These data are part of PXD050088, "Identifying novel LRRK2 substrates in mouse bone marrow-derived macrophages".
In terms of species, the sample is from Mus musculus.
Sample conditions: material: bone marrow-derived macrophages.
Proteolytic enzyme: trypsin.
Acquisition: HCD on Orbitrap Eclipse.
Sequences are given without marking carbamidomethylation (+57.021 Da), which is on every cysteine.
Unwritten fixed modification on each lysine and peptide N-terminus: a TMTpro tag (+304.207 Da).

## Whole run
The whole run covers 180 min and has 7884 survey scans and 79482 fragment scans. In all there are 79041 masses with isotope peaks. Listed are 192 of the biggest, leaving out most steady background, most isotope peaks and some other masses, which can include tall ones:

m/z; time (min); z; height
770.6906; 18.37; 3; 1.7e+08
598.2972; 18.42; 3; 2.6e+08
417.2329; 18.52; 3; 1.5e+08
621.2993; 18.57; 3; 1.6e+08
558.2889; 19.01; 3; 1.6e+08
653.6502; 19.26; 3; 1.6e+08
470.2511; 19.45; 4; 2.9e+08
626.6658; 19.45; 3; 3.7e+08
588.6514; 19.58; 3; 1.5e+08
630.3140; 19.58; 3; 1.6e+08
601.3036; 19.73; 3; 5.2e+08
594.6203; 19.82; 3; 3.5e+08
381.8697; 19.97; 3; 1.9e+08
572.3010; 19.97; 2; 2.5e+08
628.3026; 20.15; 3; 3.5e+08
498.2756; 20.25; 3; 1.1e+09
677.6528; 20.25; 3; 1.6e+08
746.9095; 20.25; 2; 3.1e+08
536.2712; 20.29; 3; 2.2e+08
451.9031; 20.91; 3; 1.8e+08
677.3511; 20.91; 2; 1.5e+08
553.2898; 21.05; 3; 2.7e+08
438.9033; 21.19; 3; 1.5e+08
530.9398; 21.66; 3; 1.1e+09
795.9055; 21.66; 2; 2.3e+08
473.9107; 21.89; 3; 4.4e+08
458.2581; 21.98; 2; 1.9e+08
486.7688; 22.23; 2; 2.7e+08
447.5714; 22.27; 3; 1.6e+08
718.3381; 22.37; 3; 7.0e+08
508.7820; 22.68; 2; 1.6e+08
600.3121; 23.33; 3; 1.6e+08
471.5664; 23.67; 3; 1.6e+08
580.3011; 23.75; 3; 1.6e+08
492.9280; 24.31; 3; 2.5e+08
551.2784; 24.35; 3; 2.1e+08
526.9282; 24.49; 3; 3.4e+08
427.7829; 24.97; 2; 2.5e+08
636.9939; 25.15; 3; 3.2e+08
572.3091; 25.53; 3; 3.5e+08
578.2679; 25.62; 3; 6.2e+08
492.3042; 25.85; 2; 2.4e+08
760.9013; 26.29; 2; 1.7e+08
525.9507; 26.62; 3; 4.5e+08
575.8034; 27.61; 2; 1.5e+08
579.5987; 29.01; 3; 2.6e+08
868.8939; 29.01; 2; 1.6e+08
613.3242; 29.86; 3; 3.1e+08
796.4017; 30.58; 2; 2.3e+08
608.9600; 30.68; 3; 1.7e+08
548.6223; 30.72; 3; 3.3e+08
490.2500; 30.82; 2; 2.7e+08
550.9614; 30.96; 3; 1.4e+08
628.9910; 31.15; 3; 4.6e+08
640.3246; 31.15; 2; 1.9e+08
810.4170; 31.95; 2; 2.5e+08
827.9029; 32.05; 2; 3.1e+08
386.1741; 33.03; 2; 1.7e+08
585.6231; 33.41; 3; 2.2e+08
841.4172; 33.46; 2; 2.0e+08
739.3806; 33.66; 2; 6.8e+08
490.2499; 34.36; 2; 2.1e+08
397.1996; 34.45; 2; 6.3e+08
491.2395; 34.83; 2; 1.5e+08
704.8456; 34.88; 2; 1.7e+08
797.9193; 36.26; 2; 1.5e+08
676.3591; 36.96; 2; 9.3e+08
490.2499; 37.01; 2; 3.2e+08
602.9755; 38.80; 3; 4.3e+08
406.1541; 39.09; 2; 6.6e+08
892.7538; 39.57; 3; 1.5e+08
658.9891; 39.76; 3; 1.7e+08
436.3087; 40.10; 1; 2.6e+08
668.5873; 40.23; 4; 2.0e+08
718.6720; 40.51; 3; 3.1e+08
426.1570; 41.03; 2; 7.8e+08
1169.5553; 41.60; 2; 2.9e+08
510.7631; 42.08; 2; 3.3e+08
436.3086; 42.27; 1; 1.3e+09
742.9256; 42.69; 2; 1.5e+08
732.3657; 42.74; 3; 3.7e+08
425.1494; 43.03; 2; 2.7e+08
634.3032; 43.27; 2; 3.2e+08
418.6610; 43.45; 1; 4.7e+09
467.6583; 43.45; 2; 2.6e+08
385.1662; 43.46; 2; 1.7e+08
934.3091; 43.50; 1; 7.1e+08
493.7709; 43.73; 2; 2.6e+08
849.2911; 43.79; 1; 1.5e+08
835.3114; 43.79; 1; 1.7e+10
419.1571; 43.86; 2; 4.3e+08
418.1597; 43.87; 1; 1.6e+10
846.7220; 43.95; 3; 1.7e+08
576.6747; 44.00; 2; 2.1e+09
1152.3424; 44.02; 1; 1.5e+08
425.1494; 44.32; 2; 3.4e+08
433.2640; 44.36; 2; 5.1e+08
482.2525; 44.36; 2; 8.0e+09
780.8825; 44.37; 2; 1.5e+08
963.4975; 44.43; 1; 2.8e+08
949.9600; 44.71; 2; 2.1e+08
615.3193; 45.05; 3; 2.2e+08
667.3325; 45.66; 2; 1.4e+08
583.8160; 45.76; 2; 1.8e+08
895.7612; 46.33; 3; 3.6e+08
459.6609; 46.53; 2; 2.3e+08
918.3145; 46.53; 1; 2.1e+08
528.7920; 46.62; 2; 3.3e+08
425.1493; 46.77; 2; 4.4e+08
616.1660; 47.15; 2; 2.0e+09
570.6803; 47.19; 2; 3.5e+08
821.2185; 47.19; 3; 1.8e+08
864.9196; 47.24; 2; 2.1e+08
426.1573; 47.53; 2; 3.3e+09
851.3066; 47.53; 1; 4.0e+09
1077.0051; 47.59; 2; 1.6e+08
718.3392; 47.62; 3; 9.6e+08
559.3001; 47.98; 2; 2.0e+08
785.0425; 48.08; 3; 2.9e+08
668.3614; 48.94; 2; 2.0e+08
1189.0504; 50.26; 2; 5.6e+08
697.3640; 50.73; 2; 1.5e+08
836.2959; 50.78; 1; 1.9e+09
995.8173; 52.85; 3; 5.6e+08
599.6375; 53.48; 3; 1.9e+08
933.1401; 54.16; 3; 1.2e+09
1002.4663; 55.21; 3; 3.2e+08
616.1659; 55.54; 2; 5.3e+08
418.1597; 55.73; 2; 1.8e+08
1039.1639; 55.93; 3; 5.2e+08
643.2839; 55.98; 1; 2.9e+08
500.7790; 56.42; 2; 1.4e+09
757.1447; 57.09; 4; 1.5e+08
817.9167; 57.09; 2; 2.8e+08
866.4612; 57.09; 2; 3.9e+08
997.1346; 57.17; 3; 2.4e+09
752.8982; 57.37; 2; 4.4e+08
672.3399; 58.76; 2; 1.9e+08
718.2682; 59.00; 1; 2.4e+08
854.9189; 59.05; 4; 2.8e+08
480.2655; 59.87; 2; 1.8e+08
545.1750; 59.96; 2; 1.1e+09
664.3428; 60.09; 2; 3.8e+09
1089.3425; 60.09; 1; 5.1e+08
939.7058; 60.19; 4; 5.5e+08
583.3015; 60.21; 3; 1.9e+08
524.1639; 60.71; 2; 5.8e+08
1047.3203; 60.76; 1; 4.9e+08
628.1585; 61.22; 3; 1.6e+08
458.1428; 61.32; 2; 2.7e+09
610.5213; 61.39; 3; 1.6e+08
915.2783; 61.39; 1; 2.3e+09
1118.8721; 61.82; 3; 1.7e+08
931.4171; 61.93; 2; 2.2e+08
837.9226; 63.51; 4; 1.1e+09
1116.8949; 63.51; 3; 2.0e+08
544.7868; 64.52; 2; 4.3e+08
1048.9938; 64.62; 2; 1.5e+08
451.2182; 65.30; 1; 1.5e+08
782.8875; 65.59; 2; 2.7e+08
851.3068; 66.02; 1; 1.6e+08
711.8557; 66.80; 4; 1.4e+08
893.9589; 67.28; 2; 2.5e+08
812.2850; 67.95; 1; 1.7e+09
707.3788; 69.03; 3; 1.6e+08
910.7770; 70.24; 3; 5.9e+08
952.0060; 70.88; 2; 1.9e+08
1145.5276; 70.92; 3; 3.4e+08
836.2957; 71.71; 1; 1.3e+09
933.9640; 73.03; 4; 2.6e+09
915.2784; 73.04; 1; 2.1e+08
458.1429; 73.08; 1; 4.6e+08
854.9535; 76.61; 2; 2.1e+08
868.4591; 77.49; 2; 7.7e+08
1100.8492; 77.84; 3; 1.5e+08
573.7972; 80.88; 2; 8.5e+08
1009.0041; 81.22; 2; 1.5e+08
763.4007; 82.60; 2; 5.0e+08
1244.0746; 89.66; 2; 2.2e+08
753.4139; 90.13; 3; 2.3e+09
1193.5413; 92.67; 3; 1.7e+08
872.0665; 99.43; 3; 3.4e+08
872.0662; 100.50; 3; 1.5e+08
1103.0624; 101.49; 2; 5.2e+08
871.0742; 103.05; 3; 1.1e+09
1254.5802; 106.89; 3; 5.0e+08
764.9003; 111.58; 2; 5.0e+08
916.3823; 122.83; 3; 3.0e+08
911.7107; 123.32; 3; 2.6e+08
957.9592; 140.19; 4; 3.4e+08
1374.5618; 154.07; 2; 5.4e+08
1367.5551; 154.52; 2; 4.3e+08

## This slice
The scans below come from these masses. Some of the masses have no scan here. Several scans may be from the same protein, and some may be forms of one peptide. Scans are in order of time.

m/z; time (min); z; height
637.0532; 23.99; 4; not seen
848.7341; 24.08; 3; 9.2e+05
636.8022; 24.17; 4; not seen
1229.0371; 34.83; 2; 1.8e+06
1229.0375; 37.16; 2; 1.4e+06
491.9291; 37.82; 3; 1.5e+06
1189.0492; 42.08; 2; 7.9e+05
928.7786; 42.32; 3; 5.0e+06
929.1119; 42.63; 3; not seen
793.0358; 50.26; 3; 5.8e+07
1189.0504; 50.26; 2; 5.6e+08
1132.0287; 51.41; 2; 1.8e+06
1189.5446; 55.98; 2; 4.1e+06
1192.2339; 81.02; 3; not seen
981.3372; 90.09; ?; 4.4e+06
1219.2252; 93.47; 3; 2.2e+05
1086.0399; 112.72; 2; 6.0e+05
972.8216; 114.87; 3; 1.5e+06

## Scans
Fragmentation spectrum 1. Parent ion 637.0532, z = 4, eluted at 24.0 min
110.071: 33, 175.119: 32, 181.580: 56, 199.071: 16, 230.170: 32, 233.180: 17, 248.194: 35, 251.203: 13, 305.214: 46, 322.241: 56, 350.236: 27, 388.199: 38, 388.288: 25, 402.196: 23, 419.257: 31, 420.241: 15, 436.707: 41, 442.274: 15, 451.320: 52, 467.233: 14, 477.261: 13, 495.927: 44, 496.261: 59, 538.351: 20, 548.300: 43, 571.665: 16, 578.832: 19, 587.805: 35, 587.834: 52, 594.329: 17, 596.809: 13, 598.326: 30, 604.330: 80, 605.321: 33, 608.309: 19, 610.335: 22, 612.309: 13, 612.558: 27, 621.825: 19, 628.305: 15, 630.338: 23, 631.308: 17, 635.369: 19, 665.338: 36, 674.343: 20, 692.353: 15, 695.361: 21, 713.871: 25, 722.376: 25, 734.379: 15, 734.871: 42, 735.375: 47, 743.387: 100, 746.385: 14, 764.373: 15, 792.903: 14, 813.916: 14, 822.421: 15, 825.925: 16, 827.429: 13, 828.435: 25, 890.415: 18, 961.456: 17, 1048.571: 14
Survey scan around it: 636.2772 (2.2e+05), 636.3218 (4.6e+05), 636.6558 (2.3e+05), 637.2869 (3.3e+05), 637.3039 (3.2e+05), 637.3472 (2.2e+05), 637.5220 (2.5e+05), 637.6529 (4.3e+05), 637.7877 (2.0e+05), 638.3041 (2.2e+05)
Assigned peaks: [(175.12, "y1 +R"), (630.34, "y10^2+"), (743.39, "y12^2+ +PE"), (495.93, "y12^3+"), (822.42, "y14^2+ +SA"), (419.26, "b1 +N"), (548.30, "b2 +E"), (605.32, "b3 +G"), (621.83, "y10-17^2+"), (734.38, "y12-18^2+"), (734.87, "y12-17^2+"), (674.34, "b4-98"), (890.42, "b6-98"), (961.46, "b7-98"), (612.31, "prec-98^4+"), (305.21, "whole tag"), (496.26, "y12^3+ isotope"), (612.56, "prec-98^4+ isotope"), (735.38, "y12-17^2+ isotope")]
Proposed sequence: NEGS[Phospho]ESAPEGQAQQRRPYR at M+1 0.70; alternatively NEGSES[Phospho]APEGQAQQRRPYR at M+1 0.25
From: Y-box-binding protein 1 (Ybx1, P62960)

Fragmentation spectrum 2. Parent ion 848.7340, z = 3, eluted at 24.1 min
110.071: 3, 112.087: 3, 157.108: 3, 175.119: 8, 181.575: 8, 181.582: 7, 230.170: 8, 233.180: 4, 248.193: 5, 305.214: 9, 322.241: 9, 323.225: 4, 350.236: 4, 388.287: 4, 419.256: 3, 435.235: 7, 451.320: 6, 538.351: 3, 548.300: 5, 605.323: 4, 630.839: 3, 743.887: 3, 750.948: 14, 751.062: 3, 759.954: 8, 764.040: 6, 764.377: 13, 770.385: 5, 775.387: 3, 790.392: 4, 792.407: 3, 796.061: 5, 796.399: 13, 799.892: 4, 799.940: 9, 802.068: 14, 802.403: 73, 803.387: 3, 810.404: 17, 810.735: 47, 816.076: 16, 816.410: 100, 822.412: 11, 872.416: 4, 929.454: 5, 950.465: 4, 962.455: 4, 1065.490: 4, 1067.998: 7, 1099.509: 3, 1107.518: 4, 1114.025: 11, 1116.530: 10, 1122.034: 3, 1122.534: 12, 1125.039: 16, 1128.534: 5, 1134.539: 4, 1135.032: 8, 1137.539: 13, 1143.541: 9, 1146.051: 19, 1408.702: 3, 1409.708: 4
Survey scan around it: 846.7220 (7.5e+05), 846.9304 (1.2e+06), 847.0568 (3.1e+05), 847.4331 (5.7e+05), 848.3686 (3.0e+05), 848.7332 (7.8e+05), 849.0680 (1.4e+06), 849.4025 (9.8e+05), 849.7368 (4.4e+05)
Assigned peaks: [(175.12, "y1 +R"), (435.24, "y3 +PY"), (822.41, "y14^2+"), (419.26, "b1 +N"), (548.30, "b2 +E"), (605.32, "b3 +G"), (157.11, "y1-18"), (770.39, "y13-17^2+"), (803.39, "b5-98"), (816.08, "prec-98^3+"), (112.09, "Imm-R-17"), (305.21, "whole tag")]
Proposed sequence: NEGS[Phospho]ESAPEGQAQQRRPYR 0.75; alternatively NEGSES[Phospho]APEGQAQQRRPYR 0.15
From: Y-box-binding protein 1 (Ybx1, P62960)

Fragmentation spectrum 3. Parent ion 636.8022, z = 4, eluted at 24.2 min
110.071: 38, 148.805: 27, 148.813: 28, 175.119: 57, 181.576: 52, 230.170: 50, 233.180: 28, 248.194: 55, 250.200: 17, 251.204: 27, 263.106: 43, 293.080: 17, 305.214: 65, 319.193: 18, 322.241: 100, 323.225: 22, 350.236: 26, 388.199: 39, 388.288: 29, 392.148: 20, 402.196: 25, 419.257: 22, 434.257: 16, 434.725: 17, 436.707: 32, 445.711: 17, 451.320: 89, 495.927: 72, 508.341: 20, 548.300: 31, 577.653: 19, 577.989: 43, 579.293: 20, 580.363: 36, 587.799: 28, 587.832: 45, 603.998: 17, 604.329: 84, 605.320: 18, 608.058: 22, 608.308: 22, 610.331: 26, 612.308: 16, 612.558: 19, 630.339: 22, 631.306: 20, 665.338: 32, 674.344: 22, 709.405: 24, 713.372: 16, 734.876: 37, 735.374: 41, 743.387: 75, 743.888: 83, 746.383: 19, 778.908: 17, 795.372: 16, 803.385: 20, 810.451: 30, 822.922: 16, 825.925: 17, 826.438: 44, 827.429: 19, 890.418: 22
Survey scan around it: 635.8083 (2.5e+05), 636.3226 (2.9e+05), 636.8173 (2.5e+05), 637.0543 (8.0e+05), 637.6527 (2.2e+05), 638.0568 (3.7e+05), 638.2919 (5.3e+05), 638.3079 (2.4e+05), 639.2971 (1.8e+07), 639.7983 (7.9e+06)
Assigned peaks: [(175.12, "y1 +R"), (630.34, "y10^2+"), (743.39, "y12^2+ +PE"), (495.93, "y12^3+"), (778.91, "y13^2+ +A"), (419.26, "b1 +N"), (548.30, "b2 +E"), (605.32, "b3 +G"), (734.88, "y12-17^2+"), (674.34, "b4-98"), (803.39, "b5-98"), (890.42, "b6-98"), (612.31, "prec-98^4+"), (305.21, "whole tag"), (612.56, "prec-98^4+ isotope"), (735.37, "y12-17^2+ isotope"), (743.89, "y12^2+ isotope")]
Proposed sequence: NEGS[Phospho]ESAPEGQAQQRRPYR 0.90; alternatively NEGSES[Phospho]APEGQAQQRRPYR 0.05
From: Y-box-binding protein 1 (Ybx1, P62960)

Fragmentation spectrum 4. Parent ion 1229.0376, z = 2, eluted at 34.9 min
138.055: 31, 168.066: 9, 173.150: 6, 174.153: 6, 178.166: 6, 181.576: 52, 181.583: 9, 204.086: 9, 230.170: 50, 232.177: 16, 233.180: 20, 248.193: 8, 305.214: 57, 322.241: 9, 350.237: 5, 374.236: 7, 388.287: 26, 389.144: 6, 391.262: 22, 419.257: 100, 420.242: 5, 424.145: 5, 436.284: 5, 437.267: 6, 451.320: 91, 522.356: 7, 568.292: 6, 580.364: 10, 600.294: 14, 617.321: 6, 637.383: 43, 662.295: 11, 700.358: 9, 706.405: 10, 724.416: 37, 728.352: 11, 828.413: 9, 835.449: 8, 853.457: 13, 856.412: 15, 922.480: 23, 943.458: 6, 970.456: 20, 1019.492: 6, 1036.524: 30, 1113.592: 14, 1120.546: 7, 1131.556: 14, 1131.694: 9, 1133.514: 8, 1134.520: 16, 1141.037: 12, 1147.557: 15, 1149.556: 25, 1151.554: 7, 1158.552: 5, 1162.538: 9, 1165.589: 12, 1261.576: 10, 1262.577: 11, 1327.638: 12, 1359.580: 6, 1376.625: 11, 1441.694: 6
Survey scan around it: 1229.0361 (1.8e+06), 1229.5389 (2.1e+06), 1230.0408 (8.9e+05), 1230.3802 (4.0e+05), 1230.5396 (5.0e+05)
Assigned peaks: [(451.32, "y1 +K"), (580.36, "y2 +E"), (637.38, "y3 +G"), (724.42, "y4 +S"), (853.46, "y5 +E"), (419.26, "b1 +N"), (706.41, "y4-18"), (835.45, "y5-18"), (922.48, "y6-98"), (1036.52, "y7-98"), (1327.64, "y9-98"), (1441.69, "y10-98"), (391.26, "a1"), (305.21, "whole tag")]
Proposed sequence: NY[Phospho]QQNYQNS[Phospho]ESGEK 0.99
From: Y-box-binding protein 1 (Ybx1, P62960)

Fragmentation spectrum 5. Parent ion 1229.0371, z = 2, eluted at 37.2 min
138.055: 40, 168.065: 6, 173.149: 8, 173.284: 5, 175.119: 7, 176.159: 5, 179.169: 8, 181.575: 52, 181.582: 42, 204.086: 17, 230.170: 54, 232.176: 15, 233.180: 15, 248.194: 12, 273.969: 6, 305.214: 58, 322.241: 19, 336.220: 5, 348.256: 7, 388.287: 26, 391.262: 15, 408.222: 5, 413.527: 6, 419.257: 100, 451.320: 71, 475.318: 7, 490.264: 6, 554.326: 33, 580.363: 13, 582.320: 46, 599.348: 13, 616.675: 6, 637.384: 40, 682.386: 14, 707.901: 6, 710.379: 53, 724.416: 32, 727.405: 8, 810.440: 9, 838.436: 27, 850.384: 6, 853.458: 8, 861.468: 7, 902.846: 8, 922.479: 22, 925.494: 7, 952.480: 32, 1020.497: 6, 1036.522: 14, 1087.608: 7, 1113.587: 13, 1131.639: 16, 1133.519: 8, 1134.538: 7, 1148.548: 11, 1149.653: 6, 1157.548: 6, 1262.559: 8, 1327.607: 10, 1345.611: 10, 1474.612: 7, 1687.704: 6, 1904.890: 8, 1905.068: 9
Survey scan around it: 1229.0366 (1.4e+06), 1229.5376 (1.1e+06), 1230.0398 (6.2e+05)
The same precursor as scan 4, but 2 min later. A modification may sit on another residue here, which would move the fragments between the two sites. Recurring here: scan 4's b1, y1, y2, y3, y4 and y5.
Assigned peaks: [(451.32, "y1 +K"), (580.36, "y2 +E"), (637.38, "y3 +G"), (724.42, "y4 +S"), (853.46, "y5 +E"), (1262.56, "y8 +QNS[Phospho]"), (419.26, "b1 +N"), (582.32, "b2 +Y"), (710.38, "b3 +Q"), (838.44, "b4 +Q"), (952.48, "b5 +N"), (922.48, "y6-98"), (1036.52, "y7-98"), (391.26, "a1"), (554.33, "a2"), (682.39, "a3"), (810.44, "a4"), (305.21, "whole tag")]
Proposed sequence: NYQQNY[Phospho]QNS[Phospho]ESGEK 0.99
From: Y-box-binding protein 1 (Ybx1, P62960)

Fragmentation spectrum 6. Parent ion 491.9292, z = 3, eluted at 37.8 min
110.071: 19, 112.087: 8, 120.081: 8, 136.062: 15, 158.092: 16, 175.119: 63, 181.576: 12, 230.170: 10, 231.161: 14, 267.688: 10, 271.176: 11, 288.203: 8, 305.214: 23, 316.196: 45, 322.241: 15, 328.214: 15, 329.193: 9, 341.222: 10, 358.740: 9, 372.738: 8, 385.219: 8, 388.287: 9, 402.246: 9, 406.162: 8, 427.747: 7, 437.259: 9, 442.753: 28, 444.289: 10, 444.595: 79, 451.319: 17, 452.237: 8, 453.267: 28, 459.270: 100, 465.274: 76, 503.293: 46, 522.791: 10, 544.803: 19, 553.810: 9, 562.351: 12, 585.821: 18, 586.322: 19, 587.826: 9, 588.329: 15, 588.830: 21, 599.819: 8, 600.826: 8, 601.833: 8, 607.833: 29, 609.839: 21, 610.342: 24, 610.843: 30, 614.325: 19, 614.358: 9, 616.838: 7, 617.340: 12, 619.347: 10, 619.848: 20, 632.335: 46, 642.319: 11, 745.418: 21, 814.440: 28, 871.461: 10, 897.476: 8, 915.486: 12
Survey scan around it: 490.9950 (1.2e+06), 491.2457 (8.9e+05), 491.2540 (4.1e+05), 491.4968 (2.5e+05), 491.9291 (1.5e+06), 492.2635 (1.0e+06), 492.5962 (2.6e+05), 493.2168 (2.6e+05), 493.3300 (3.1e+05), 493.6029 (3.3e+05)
Assigned peaks: [(175.12, "y1 +R"), (288.20, "y2 +I"), (402.25, "y3 +N"), (503.29, "y4 +T"), (632.34, "y5 +E"), (745.42, "y6 +I"), (231.16, "b1^2+ +R"), (158.09, "y1-17"), (271.18, "y2-17"), (385.22, "y3-17"), (614.33, "y5-18"), (814.44, "y7-98"), (915.49, "y8-98"), (316.20, "b3-98^2+"), (372.74, "b4-98^2+"), (437.26, "b5-98^2+"), (544.80, "b7-98^2+"), (459.27, "prec-98^3+"), (112.09, "Imm-R-17"), (305.21, "whole tag")]
Proposed sequence: RTS[Phospho]IETNIR 0.90; alternatively RT[Phospho]SIETNIR 0.05
From: POU domain, class 2, transcription factor 1 (Pou2f1, P25425) (or a close relative)

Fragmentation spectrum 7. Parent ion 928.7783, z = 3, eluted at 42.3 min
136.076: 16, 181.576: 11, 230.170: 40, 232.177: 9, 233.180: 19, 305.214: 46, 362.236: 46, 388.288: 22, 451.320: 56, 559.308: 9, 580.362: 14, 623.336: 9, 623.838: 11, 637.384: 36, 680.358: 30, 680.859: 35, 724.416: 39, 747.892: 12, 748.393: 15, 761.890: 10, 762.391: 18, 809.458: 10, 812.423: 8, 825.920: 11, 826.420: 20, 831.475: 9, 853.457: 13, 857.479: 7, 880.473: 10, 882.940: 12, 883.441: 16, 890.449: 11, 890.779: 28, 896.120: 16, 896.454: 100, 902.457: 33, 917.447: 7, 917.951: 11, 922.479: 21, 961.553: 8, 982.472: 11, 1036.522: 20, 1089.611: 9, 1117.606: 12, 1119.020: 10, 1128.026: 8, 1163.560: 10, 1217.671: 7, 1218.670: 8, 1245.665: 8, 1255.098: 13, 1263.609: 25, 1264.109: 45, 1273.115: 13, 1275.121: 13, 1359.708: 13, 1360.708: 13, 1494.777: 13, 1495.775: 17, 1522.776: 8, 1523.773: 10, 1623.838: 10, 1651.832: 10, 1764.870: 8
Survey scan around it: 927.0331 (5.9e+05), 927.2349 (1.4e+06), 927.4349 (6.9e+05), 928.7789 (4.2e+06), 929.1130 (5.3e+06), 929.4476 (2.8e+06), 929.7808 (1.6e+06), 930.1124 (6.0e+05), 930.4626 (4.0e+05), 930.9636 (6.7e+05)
Against scan 4, the neutral mass is about 327.25 Da heavier. Shared peaks include scan 4's y1, y2, y3, y4 and y5.
Assigned peaks: [(451.32, "y1 +K"), (580.36, "y2 +E"), (637.38, "y3 +G"), (724.42, "y4 +S"), (853.46, "y5 +E"), (362.24, "b1 +G"), (1117.61, "b7"), (559.31, "b7^2+"), (1245.67, "b8 +Q"), (623.34, "b8^2+"), (1359.71, "b9 +N"), (680.36, "b9^2+"), (1522.78, "b10 +Y"), (761.89, "b10^2+"), (825.92, "b11^2+ +Q"), (1764.87, "b12 +N"), (882.94, "b12^2+"), (922.48, "y6-98"), (1036.52, "y7-98"), (809.46, "b5-17"), (917.45, "b13-98^2+"), (1089.61, "a7"), (1217.67, "a8"), (1494.78, "a10"), (896.12, "prec-98^3+"), (136.08, "Imm-Y"), (305.21, "whole tag"), (623.84, "b8^2+ isotope"), (680.86, "b9^2+ isotope"), (762.39, "b10^2+ isotope"), (826.42, "b11^2+ isotope"), (883.44, "b12^2+ isotope"), (917.95, "b13-98^2+ isotope"), (1218.67, "a8 isotope"), (1360.71, "b9 isotope"), (1495.78, "a10 isotope"), (1523.77, "b10 isotope")]
Proposed sequence: GPPRNYQQNYQNS[Phospho]ESGEK 0.99
From: Y-box-binding protein 1 (Ybx1, P62960)

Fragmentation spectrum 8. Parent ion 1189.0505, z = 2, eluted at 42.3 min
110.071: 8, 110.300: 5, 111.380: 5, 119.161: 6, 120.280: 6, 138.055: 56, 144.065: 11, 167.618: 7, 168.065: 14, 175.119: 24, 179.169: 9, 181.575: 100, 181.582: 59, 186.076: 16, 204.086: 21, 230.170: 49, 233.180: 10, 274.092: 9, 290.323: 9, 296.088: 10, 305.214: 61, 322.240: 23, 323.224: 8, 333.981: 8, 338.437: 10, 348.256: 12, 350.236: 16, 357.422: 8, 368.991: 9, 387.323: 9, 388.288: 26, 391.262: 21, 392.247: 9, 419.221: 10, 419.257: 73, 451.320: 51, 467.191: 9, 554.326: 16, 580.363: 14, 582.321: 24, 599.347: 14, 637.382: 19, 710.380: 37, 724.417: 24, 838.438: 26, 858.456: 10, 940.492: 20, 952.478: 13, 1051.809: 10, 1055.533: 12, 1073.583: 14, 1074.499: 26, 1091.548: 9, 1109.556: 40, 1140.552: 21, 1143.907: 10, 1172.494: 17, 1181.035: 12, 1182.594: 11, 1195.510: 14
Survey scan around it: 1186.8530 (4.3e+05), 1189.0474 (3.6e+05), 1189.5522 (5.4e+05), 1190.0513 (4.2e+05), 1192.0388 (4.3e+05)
Compared with scan 5, the neutral mass is about 79.97 Da lighter. The peaks in common include scan 5's b2, b3, b4, b5, y1, y2, y3 and y4. Shifted by that mass: scan 5's y8 to 1182.59.
Assigned peaks: [(451.32, "y1 +K"), (580.36, "y2 +E"), (637.38, "y3 +G"), (724.42, "y4 +S"), (940.49, "y6 +SE"), (1182.59, "y8 +QN"), (419.26, "b1 +N"), (582.32, "b2 +Y"), (710.38, "b3 +Q"), (838.44, "b4 +Q"), (952.48, "b5 +N"), (1195.51, "b6 +Y[Phospho]"), (391.26, "a1"), (554.33, "a2"), (305.21, "whole tag")]
Proposed sequence: NYQQNY[Phospho]QNSESGEK 0.99
From: Y-box-binding protein 1 (Ybx1, P62960)

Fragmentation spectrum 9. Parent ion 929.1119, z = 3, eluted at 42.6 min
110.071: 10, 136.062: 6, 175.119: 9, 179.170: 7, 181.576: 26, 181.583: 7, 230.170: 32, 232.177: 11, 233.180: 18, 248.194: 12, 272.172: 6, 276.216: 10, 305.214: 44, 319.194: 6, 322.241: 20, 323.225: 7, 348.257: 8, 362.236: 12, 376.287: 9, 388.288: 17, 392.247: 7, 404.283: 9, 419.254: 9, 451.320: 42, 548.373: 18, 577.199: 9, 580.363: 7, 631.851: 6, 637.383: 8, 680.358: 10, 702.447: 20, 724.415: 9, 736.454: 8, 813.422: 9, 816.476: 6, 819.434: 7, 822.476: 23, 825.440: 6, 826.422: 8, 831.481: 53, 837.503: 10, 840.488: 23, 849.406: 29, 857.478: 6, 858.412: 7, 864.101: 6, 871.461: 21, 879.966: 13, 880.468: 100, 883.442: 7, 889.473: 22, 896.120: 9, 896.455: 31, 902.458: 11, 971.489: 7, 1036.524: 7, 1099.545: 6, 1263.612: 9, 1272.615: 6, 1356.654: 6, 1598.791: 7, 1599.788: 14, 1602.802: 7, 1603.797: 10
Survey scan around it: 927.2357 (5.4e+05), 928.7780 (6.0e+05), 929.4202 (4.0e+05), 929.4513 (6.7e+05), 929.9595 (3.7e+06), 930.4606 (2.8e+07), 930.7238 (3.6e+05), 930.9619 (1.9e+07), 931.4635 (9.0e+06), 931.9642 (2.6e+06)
Assigned peaks: [(451.32, "y1 +K"), (580.36, "y2 +E"), (637.38, "y3 +G"), (319.19, "y3^2+"), (724.42, "y4 +S"), (362.24, "b1 +G"), (680.36, "b9^2+"), (1036.52, "y7-98"), (849.41, "y12-98^2+"), (896.12, "prec-98^3+"), (305.21, "whole tag"), (896.46, "prec-98^3+ isotope")]
Proposed sequence: GPPRNYQQNYQNS[Phospho]ESGEK at M+1 0.70; alternatively GPPRNYQQNY[Phospho]QNSESGEK at M+1 0.10; alternatively GPPRNYQQNYQNSES[Phospho]GEK at M+1 0.05; alternatively anything else 0.15
From: Y-box-binding protein 1 (Ybx1, P62960)

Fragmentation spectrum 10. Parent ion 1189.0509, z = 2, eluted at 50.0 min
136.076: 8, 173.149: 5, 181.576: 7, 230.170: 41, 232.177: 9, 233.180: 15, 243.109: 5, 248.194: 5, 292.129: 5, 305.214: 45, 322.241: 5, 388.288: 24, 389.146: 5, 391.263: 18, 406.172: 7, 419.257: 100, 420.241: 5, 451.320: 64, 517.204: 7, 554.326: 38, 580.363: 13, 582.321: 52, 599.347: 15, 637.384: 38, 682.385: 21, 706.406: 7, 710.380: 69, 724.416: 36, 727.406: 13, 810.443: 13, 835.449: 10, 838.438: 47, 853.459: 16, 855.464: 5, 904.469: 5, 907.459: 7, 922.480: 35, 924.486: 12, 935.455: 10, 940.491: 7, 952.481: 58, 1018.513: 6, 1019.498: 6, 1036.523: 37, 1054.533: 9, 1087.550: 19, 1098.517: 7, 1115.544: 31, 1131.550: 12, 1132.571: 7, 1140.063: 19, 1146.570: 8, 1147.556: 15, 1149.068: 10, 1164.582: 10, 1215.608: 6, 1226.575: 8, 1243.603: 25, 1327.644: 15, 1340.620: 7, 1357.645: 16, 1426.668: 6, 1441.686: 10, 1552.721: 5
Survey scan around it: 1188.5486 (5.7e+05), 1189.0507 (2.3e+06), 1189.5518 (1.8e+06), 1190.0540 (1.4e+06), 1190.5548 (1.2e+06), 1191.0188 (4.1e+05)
Same precursor as scan 8, but 8 min later. A modification may sit on another residue here, which would move the fragments between the two sites. Shared peaks include that scan's b2, b3, b4, b5, y1, y2, y3 and y4.
Assigned peaks: [(451.32, "y1 +K"), (580.36, "y2 +E"), (637.38, "y3 +G"), (724.42, "y4 +S"), (853.46, "y5 +E"), (419.26, "b1 +N"), (582.32, "b2 +Y"), (710.38, "b3 +Q"), (838.44, "b4 +Q"), (952.48, "b5 +N"), (1115.54, "b6 +Y"), (1243.60, "b7 +Q"), (1357.65, "b8 +N"), (706.41, "y4-18"), (835.45, "y5-18"), (922.48, "y6-98"), (1036.52, "y7-98"), (1164.58, "y8-98"), (1327.64, "y9-98"), (1441.69, "y10-98"), (935.46, "b5-17"), (1098.52, "b6-17"), (1226.58, "b7-17"), (1340.62, "b8-17"), (1426.67, "b9-98"), (391.26, "a1"), (554.33, "a2"), (682.39, "a3"), (810.44, "a4"), (924.49, "a5"), (1087.55, "a6"), (1215.61, "a7"), (1140.06, "prec-98^2+"), (243.11, "int(QN)"), (292.13, "int(YQ)"), (406.17, "int(QNY)"), (136.08, "Imm-Y"), (305.21, "whole tag")]
Proposed sequence: NYQQNYQNS[Phospho]ESGEK 0.99
From: Y-box-binding protein 1 (Ybx1, P62960)

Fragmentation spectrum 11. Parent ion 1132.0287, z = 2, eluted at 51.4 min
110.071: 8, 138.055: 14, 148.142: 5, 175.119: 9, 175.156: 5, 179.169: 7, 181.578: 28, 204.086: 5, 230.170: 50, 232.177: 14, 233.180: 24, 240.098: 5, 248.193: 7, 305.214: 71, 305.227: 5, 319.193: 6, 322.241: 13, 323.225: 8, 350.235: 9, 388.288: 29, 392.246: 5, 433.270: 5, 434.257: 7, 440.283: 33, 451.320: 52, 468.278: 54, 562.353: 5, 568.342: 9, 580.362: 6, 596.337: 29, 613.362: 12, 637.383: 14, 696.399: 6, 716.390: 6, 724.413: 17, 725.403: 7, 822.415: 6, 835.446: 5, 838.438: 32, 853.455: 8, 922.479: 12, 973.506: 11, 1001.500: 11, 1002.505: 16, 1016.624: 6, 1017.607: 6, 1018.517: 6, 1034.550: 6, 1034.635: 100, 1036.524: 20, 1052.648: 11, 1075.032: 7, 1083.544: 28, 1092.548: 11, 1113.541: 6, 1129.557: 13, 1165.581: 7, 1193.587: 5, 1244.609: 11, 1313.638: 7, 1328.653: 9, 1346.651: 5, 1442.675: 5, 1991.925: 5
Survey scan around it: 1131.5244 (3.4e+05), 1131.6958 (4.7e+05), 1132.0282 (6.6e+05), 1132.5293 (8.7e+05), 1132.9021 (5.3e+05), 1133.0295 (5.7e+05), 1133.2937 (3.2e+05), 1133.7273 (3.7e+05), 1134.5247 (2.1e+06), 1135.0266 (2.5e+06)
Against scan 8, this peptide measures about 114.04 Da lighter. The peaks in common include scan 8's y1, y2, y3 and y4. Shifted by that mass: scan 8's b2 to 468.28 (b1 here), b3 to 596.34 (b2 here), b5 to 838.44 (b4 here).
Assigned peaks: [(451.32, "y1 +K"), (580.36, "y2 +E"), (637.38, "y3 +G"), (724.41, "y4 +S"), (853.46, "y5 +E"), (468.28, "b1 +Y"), (596.34, "b2 +Q"), (838.44, "b4 +QN"), (1001.50, "b5 +Y"), (1129.56, "b6 +Q"), (562.35, "y2-18"), (835.45, "y5-18"), (922.48, "y6-98"), (1036.52, "y7-98"), (440.28, "a1"), (568.34, "a2"), (696.40, "a3"), (973.51, "a5"), (305.21, "whole tag")]
Proposed sequence: YQQNYQNS[Phospho]ESGEK 0.99
From: Y-box-binding protein 1 (Ybx1, P62960)

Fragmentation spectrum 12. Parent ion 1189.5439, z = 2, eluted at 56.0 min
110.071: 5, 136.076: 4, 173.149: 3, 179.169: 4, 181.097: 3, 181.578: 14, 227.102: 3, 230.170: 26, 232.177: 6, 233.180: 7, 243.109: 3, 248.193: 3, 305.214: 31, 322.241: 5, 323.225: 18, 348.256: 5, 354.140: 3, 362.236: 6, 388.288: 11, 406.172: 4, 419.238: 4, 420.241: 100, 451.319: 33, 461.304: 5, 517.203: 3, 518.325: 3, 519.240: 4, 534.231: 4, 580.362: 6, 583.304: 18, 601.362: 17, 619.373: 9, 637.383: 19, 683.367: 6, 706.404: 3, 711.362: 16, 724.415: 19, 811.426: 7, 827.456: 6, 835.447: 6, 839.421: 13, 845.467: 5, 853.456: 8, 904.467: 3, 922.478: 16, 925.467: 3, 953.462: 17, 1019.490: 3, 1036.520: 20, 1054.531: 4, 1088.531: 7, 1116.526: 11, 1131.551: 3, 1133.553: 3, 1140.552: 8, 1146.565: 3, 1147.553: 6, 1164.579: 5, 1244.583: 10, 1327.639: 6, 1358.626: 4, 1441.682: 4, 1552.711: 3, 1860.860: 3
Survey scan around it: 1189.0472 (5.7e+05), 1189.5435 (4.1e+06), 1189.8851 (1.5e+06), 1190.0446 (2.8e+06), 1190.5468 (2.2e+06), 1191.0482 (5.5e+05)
Assigned peaks: [(451.32, "y1 +K"), (580.36, "y2 +E"), (637.38, "y3 +G"), (724.42, "y4 +S"), (853.46, "y5 +E"), (619.37, "y3-18"), (706.40, "y4-18"), (835.45, "y5-18"), (922.48, "y6-98"), (1036.52, "y7-98"), (1164.58, "y8-98"), (1327.64, "y9-98"), (1441.68, "y10-98"), (1860.86, "y13-98"), (406.17, "int(QNY)"), (534.23, "int(YQQN)"), (136.08, "Imm-Y"), (305.21, "whole tag")]
Proposed sequence: NYQQNYQNS[Phospho]ESGEK at M+1 0.70; alternatively N[Deamidated]Y[Phospho]QQNYQNSESGEK 0.10; alternatively anything else 0.20
From: Y-box-binding protein 1 (Ybx1, P62960), if the peptide is right

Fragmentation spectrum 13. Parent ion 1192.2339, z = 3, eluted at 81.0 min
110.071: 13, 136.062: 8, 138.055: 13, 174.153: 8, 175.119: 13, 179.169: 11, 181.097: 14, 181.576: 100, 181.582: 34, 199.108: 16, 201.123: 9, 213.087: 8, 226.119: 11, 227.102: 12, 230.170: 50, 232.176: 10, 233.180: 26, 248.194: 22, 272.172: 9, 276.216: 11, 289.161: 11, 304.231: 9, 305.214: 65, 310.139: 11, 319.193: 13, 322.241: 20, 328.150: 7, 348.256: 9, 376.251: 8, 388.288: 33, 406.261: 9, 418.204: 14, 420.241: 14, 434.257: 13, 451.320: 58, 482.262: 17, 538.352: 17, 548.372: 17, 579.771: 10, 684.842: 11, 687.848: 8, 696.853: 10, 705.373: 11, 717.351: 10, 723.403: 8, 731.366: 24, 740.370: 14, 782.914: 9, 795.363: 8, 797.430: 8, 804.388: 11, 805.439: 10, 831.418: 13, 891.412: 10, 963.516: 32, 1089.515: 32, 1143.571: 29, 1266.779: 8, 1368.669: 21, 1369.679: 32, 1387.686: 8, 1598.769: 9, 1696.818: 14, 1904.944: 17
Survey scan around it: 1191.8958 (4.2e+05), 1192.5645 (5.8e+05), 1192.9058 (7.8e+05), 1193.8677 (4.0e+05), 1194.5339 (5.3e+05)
Assigned peaks: [(289.16, "y2 +RN"), (418.20, "y3 +E"), (717.35, "y6 +LGE"), (804.39, "y7 +S"), (891.41, "y8 +S"), (1089.52, "y10 +PT"), (963.52, "b6"), (482.26, "b6^2+"), (696.85, "b11^2+"), (740.37, "b12^2+ +S"), (579.77, "y11-98^2+"), (1368.67, "y13-98"), (684.84, "y13-98^2+"), (1598.77, "y15-98"), (687.85, "b11-18^2+"), (731.37, "b12-18^2+"), (831.42, "b14-18^2+"), (310.14, "int(PTE-18)"), (328.15, "int(PTE)"), (305.21, "whole tag"), (1369.68, "y13-98 isotope")]
Proposed sequence: RSNSVDTGPSSSLSTPTEPLS[Phospho]PTSSLGEERN at M+1 0.80; alternatively anything else 0.20
From: Glycogen [starch] synthase, muscle (Gys1, Q9Z1E4), if the peptide is right

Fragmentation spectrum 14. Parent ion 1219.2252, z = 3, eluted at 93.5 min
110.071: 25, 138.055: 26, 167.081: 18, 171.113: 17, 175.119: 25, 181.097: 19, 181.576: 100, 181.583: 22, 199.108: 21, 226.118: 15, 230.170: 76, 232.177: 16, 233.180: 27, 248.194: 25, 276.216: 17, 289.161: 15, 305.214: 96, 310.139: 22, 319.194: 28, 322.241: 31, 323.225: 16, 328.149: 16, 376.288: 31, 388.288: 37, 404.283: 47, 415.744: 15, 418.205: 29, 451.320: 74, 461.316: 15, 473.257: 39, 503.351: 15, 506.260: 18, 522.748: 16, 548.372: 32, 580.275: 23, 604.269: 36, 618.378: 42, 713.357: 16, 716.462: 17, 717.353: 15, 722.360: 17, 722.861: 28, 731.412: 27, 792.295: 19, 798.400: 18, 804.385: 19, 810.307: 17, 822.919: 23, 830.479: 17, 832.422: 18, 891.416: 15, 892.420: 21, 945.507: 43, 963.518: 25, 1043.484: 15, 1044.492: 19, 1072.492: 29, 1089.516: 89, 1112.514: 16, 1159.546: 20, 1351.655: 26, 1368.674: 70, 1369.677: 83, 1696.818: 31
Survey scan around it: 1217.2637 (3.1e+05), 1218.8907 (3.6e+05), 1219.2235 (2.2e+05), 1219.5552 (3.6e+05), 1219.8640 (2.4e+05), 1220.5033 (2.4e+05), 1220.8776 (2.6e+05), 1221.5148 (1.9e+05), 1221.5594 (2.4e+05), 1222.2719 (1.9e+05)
Assigned peaks: [(289.16, "y2 +RN"), (418.21, "y3 +E"), (604.27, "y5 +GE"), (717.35, "y6 +L"), (804.39, "y7 +S"), (891.42, "y8 +S"), (1089.52, "y10 +PT"), (461.32, "b1 +R"), (1043.48, "b6"), (1072.49, "y10-17"), (1368.67, "y13-98"), (731.41, "b4-98"), (830.48, "b5-98"), (415.74, "b5-98^2+"), (945.51, "b6-98"), (473.26, "b6-98^2+"), (310.14, "int(PTE-18)"), (328.15, "int(PTE)"), (305.21, "whole tag"), (892.42, "y8 isotope"), (1044.49, "b6 isotope"), (1369.68, "y13-98 isotope")]
Proposed sequence: RSNS[Phospho]VDTGPSSSLSTPTEPLS[Phospho]PTSSLGEERN at M+2 0.40; alternatively RS[Phospho]NSVDTGPSSSLSTPTEPLS[Phospho]PTSSLGEERN at M+2 0.40; alternatively anything else 0.20
From: Glycogen [starch] synthase, muscle (Gys1, Q9Z1E4), if the peptide is right

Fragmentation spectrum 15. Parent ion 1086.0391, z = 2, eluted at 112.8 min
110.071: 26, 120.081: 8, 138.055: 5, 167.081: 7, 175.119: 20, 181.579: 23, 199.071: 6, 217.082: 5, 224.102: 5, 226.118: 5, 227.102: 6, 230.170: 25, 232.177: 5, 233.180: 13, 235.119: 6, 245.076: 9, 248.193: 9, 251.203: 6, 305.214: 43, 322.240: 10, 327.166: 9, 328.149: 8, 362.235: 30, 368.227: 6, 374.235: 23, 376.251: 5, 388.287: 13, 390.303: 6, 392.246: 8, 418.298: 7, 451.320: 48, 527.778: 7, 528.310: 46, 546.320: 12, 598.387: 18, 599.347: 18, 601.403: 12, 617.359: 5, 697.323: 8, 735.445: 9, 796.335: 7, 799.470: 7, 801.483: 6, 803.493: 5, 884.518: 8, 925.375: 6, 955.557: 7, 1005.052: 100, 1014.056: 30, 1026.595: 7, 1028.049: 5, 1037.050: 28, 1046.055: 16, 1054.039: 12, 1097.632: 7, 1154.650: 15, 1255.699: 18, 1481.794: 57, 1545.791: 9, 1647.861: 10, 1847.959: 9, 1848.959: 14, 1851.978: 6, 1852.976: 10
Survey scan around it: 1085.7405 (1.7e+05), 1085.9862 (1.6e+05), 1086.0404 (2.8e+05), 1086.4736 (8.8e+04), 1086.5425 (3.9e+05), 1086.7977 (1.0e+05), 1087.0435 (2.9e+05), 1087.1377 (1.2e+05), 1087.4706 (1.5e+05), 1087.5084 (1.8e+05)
Assigned peaks: [(175.12, "y1 +R"), (601.40, "y5"), (801.48, "y7 +AE"), (1545.79, "y15"), (362.24, "b1 +G"), (884.52, "y8-64"), (955.56, "y9-64"), (1026.60, "y10-64"), (1097.63, "y11-64"), (1154.65, "y12-64"), (1255.70, "y13-64"), (1481.79, "y15-64"), (528.31, "b3-98"), (1037.05, "prec-98^2+"), (1054.04, "prec-64^2+"), (305.21, "whole tag")]
Proposed sequence: GPS[Phospho]PETGAAAM[Oxidation]AESIIIR 0.85; alternatively anything else 0.15
From: Nuclear protein localization protein 4 homolog (Nploc4, A0A991EQV5)

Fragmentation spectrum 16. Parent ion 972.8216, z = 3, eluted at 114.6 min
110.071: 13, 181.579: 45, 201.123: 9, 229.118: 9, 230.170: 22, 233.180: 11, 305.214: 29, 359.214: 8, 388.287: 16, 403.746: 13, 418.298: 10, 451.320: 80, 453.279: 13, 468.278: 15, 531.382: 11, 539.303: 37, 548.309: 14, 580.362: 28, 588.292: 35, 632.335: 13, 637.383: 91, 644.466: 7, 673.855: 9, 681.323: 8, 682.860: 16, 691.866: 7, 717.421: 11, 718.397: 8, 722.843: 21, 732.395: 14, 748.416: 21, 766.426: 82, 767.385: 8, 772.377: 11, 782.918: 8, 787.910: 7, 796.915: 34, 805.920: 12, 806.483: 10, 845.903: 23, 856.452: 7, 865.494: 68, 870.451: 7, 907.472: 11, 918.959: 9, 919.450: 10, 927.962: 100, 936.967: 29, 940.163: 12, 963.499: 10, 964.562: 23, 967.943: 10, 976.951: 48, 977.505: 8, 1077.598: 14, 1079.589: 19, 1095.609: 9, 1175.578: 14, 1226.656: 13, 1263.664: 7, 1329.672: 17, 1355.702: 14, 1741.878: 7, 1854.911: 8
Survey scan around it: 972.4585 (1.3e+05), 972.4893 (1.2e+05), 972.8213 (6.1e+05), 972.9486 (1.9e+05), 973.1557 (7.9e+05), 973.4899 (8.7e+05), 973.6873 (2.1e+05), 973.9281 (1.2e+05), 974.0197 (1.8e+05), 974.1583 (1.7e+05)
Assigned peaks: [(451.32, "y1 +K"), (580.36, "y2 +E"), (637.38, "y3 +G"), (766.43, "y4 +E"), (865.49, "y5 +V"), (964.56, "y6 +V"), (1079.59, "y7 +D"), (1226.66, "y8 +F"), (1355.70, "y9 +E"), (1741.88, "y13"), (468.28, "b1 +Y"), (1175.58, "b7"), (588.29, "b7^2+"), (681.32, "b9^2+ +GE"), (845.90, "b12^2+ +TVE"), (976.95, "b14^2+ +FD"), (748.42, "y4-18"), (806.48, "b4-98"), (403.75, "b4-98^2+"), (453.28, "b5-98^2+"), (1077.60, "b7-98"), (539.30, "b7-98^2+"), (1263.66, "b9-98"), (632.34, "b9-98^2+"), (682.86, "b10-98^2+"), (722.84, "b10-18^2+"), (732.40, "b11-98^2+"), (772.38, "b11-18^2+"), (796.92, "b12-98^2+"), (870.45, "b13-98^2+"), (1854.91, "b14-98"), (927.96, "b14-98^2+"), (967.94, "b14-18^2+"), (977.51, "b15-98^2+"), (940.16, "prec-98^3+"), (201.12, "int(TV)"), (229.12, "int(VE)"), (305.21, "whole tag")]
Proposed sequence: YLRS[Phospho]VGDGETVEFDVVEGEK 0.99
From: Y-box-binding protein 1 (Ybx1, P62960) (or a close relative)

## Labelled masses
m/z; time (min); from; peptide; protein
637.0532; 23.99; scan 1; NEGS[Phospho]ESAPEGQAQQRRPYR at M+1 (site uncertain); Ybx1
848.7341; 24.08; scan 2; NEGS[Phospho]ESAPEGQAQQRRPYR (site uncertain); Ybx1
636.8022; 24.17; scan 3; NEGS[Phospho]ESAPEGQAQQRRPYR (site uncertain); Ybx1
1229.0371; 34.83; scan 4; NY[Phospho]QQNYQNS[Phospho]ESGEK; Ybx1
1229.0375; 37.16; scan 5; NYQQNY[Phospho]QNS[Phospho]ESGEK; Ybx1
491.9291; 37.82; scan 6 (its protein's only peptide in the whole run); RTS[Phospho]IETNIR (site uncertain); Pou2f1 (or a close relative) (rests on one peptide)
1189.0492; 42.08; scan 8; NYQQNY[Phospho]QNSESGEK; Ybx1
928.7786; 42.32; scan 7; GPPRNYQQNYQNS[Phospho]ESGEK; Ybx1
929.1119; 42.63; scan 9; GPPRNYQQNYQNS[Phospho]ESGEK at M+1 (site uncertain); Ybx1
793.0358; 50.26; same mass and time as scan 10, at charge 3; NYQQNYQNS[Phospho]ESGEK; Ybx1
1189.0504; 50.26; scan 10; NYQQNYQNS[Phospho]ESGEK; Ybx1
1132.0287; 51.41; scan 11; YQQNYQNS[Phospho]ESGEK; Ybx1
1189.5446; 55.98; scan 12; NYQQNYQNS[Phospho]ESGEK at M+1 (uncertain); Ybx1, if the peptide is right
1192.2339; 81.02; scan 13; RSNSVDTGPSSSLSTPTEPLS[Phospho]PTSSLGEERN at M+1 (uncertain); Gys1, if the peptide is right
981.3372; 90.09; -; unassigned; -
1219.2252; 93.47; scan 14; RSNS[Phospho]VDTGPSSSLSTPTEPLS[Phospho]PTSSLGEERN at M+2 (only a guess); Gys1, if the peptide is right
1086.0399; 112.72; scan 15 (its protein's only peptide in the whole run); GPS[Phospho]PETGAAAM[Oxidation]AESIIIR; Nploc4 (rests on one peptide)
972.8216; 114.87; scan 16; YLRS[Phospho]VGDGETVEFDVVEGEK; Ybx1 (or a close relative)

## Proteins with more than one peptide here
- Scans 1, 2, 3, 4, 5, 7, 8, 9, 10, 11 and 16: 5 peptides of Y-box-binding protein 1 (Ybx1, P62960). These scans cover residues 97-116 and 151-187 of its 322 residues. 1 of the peptides could also come from a close relative. Scan 12 may belong here too.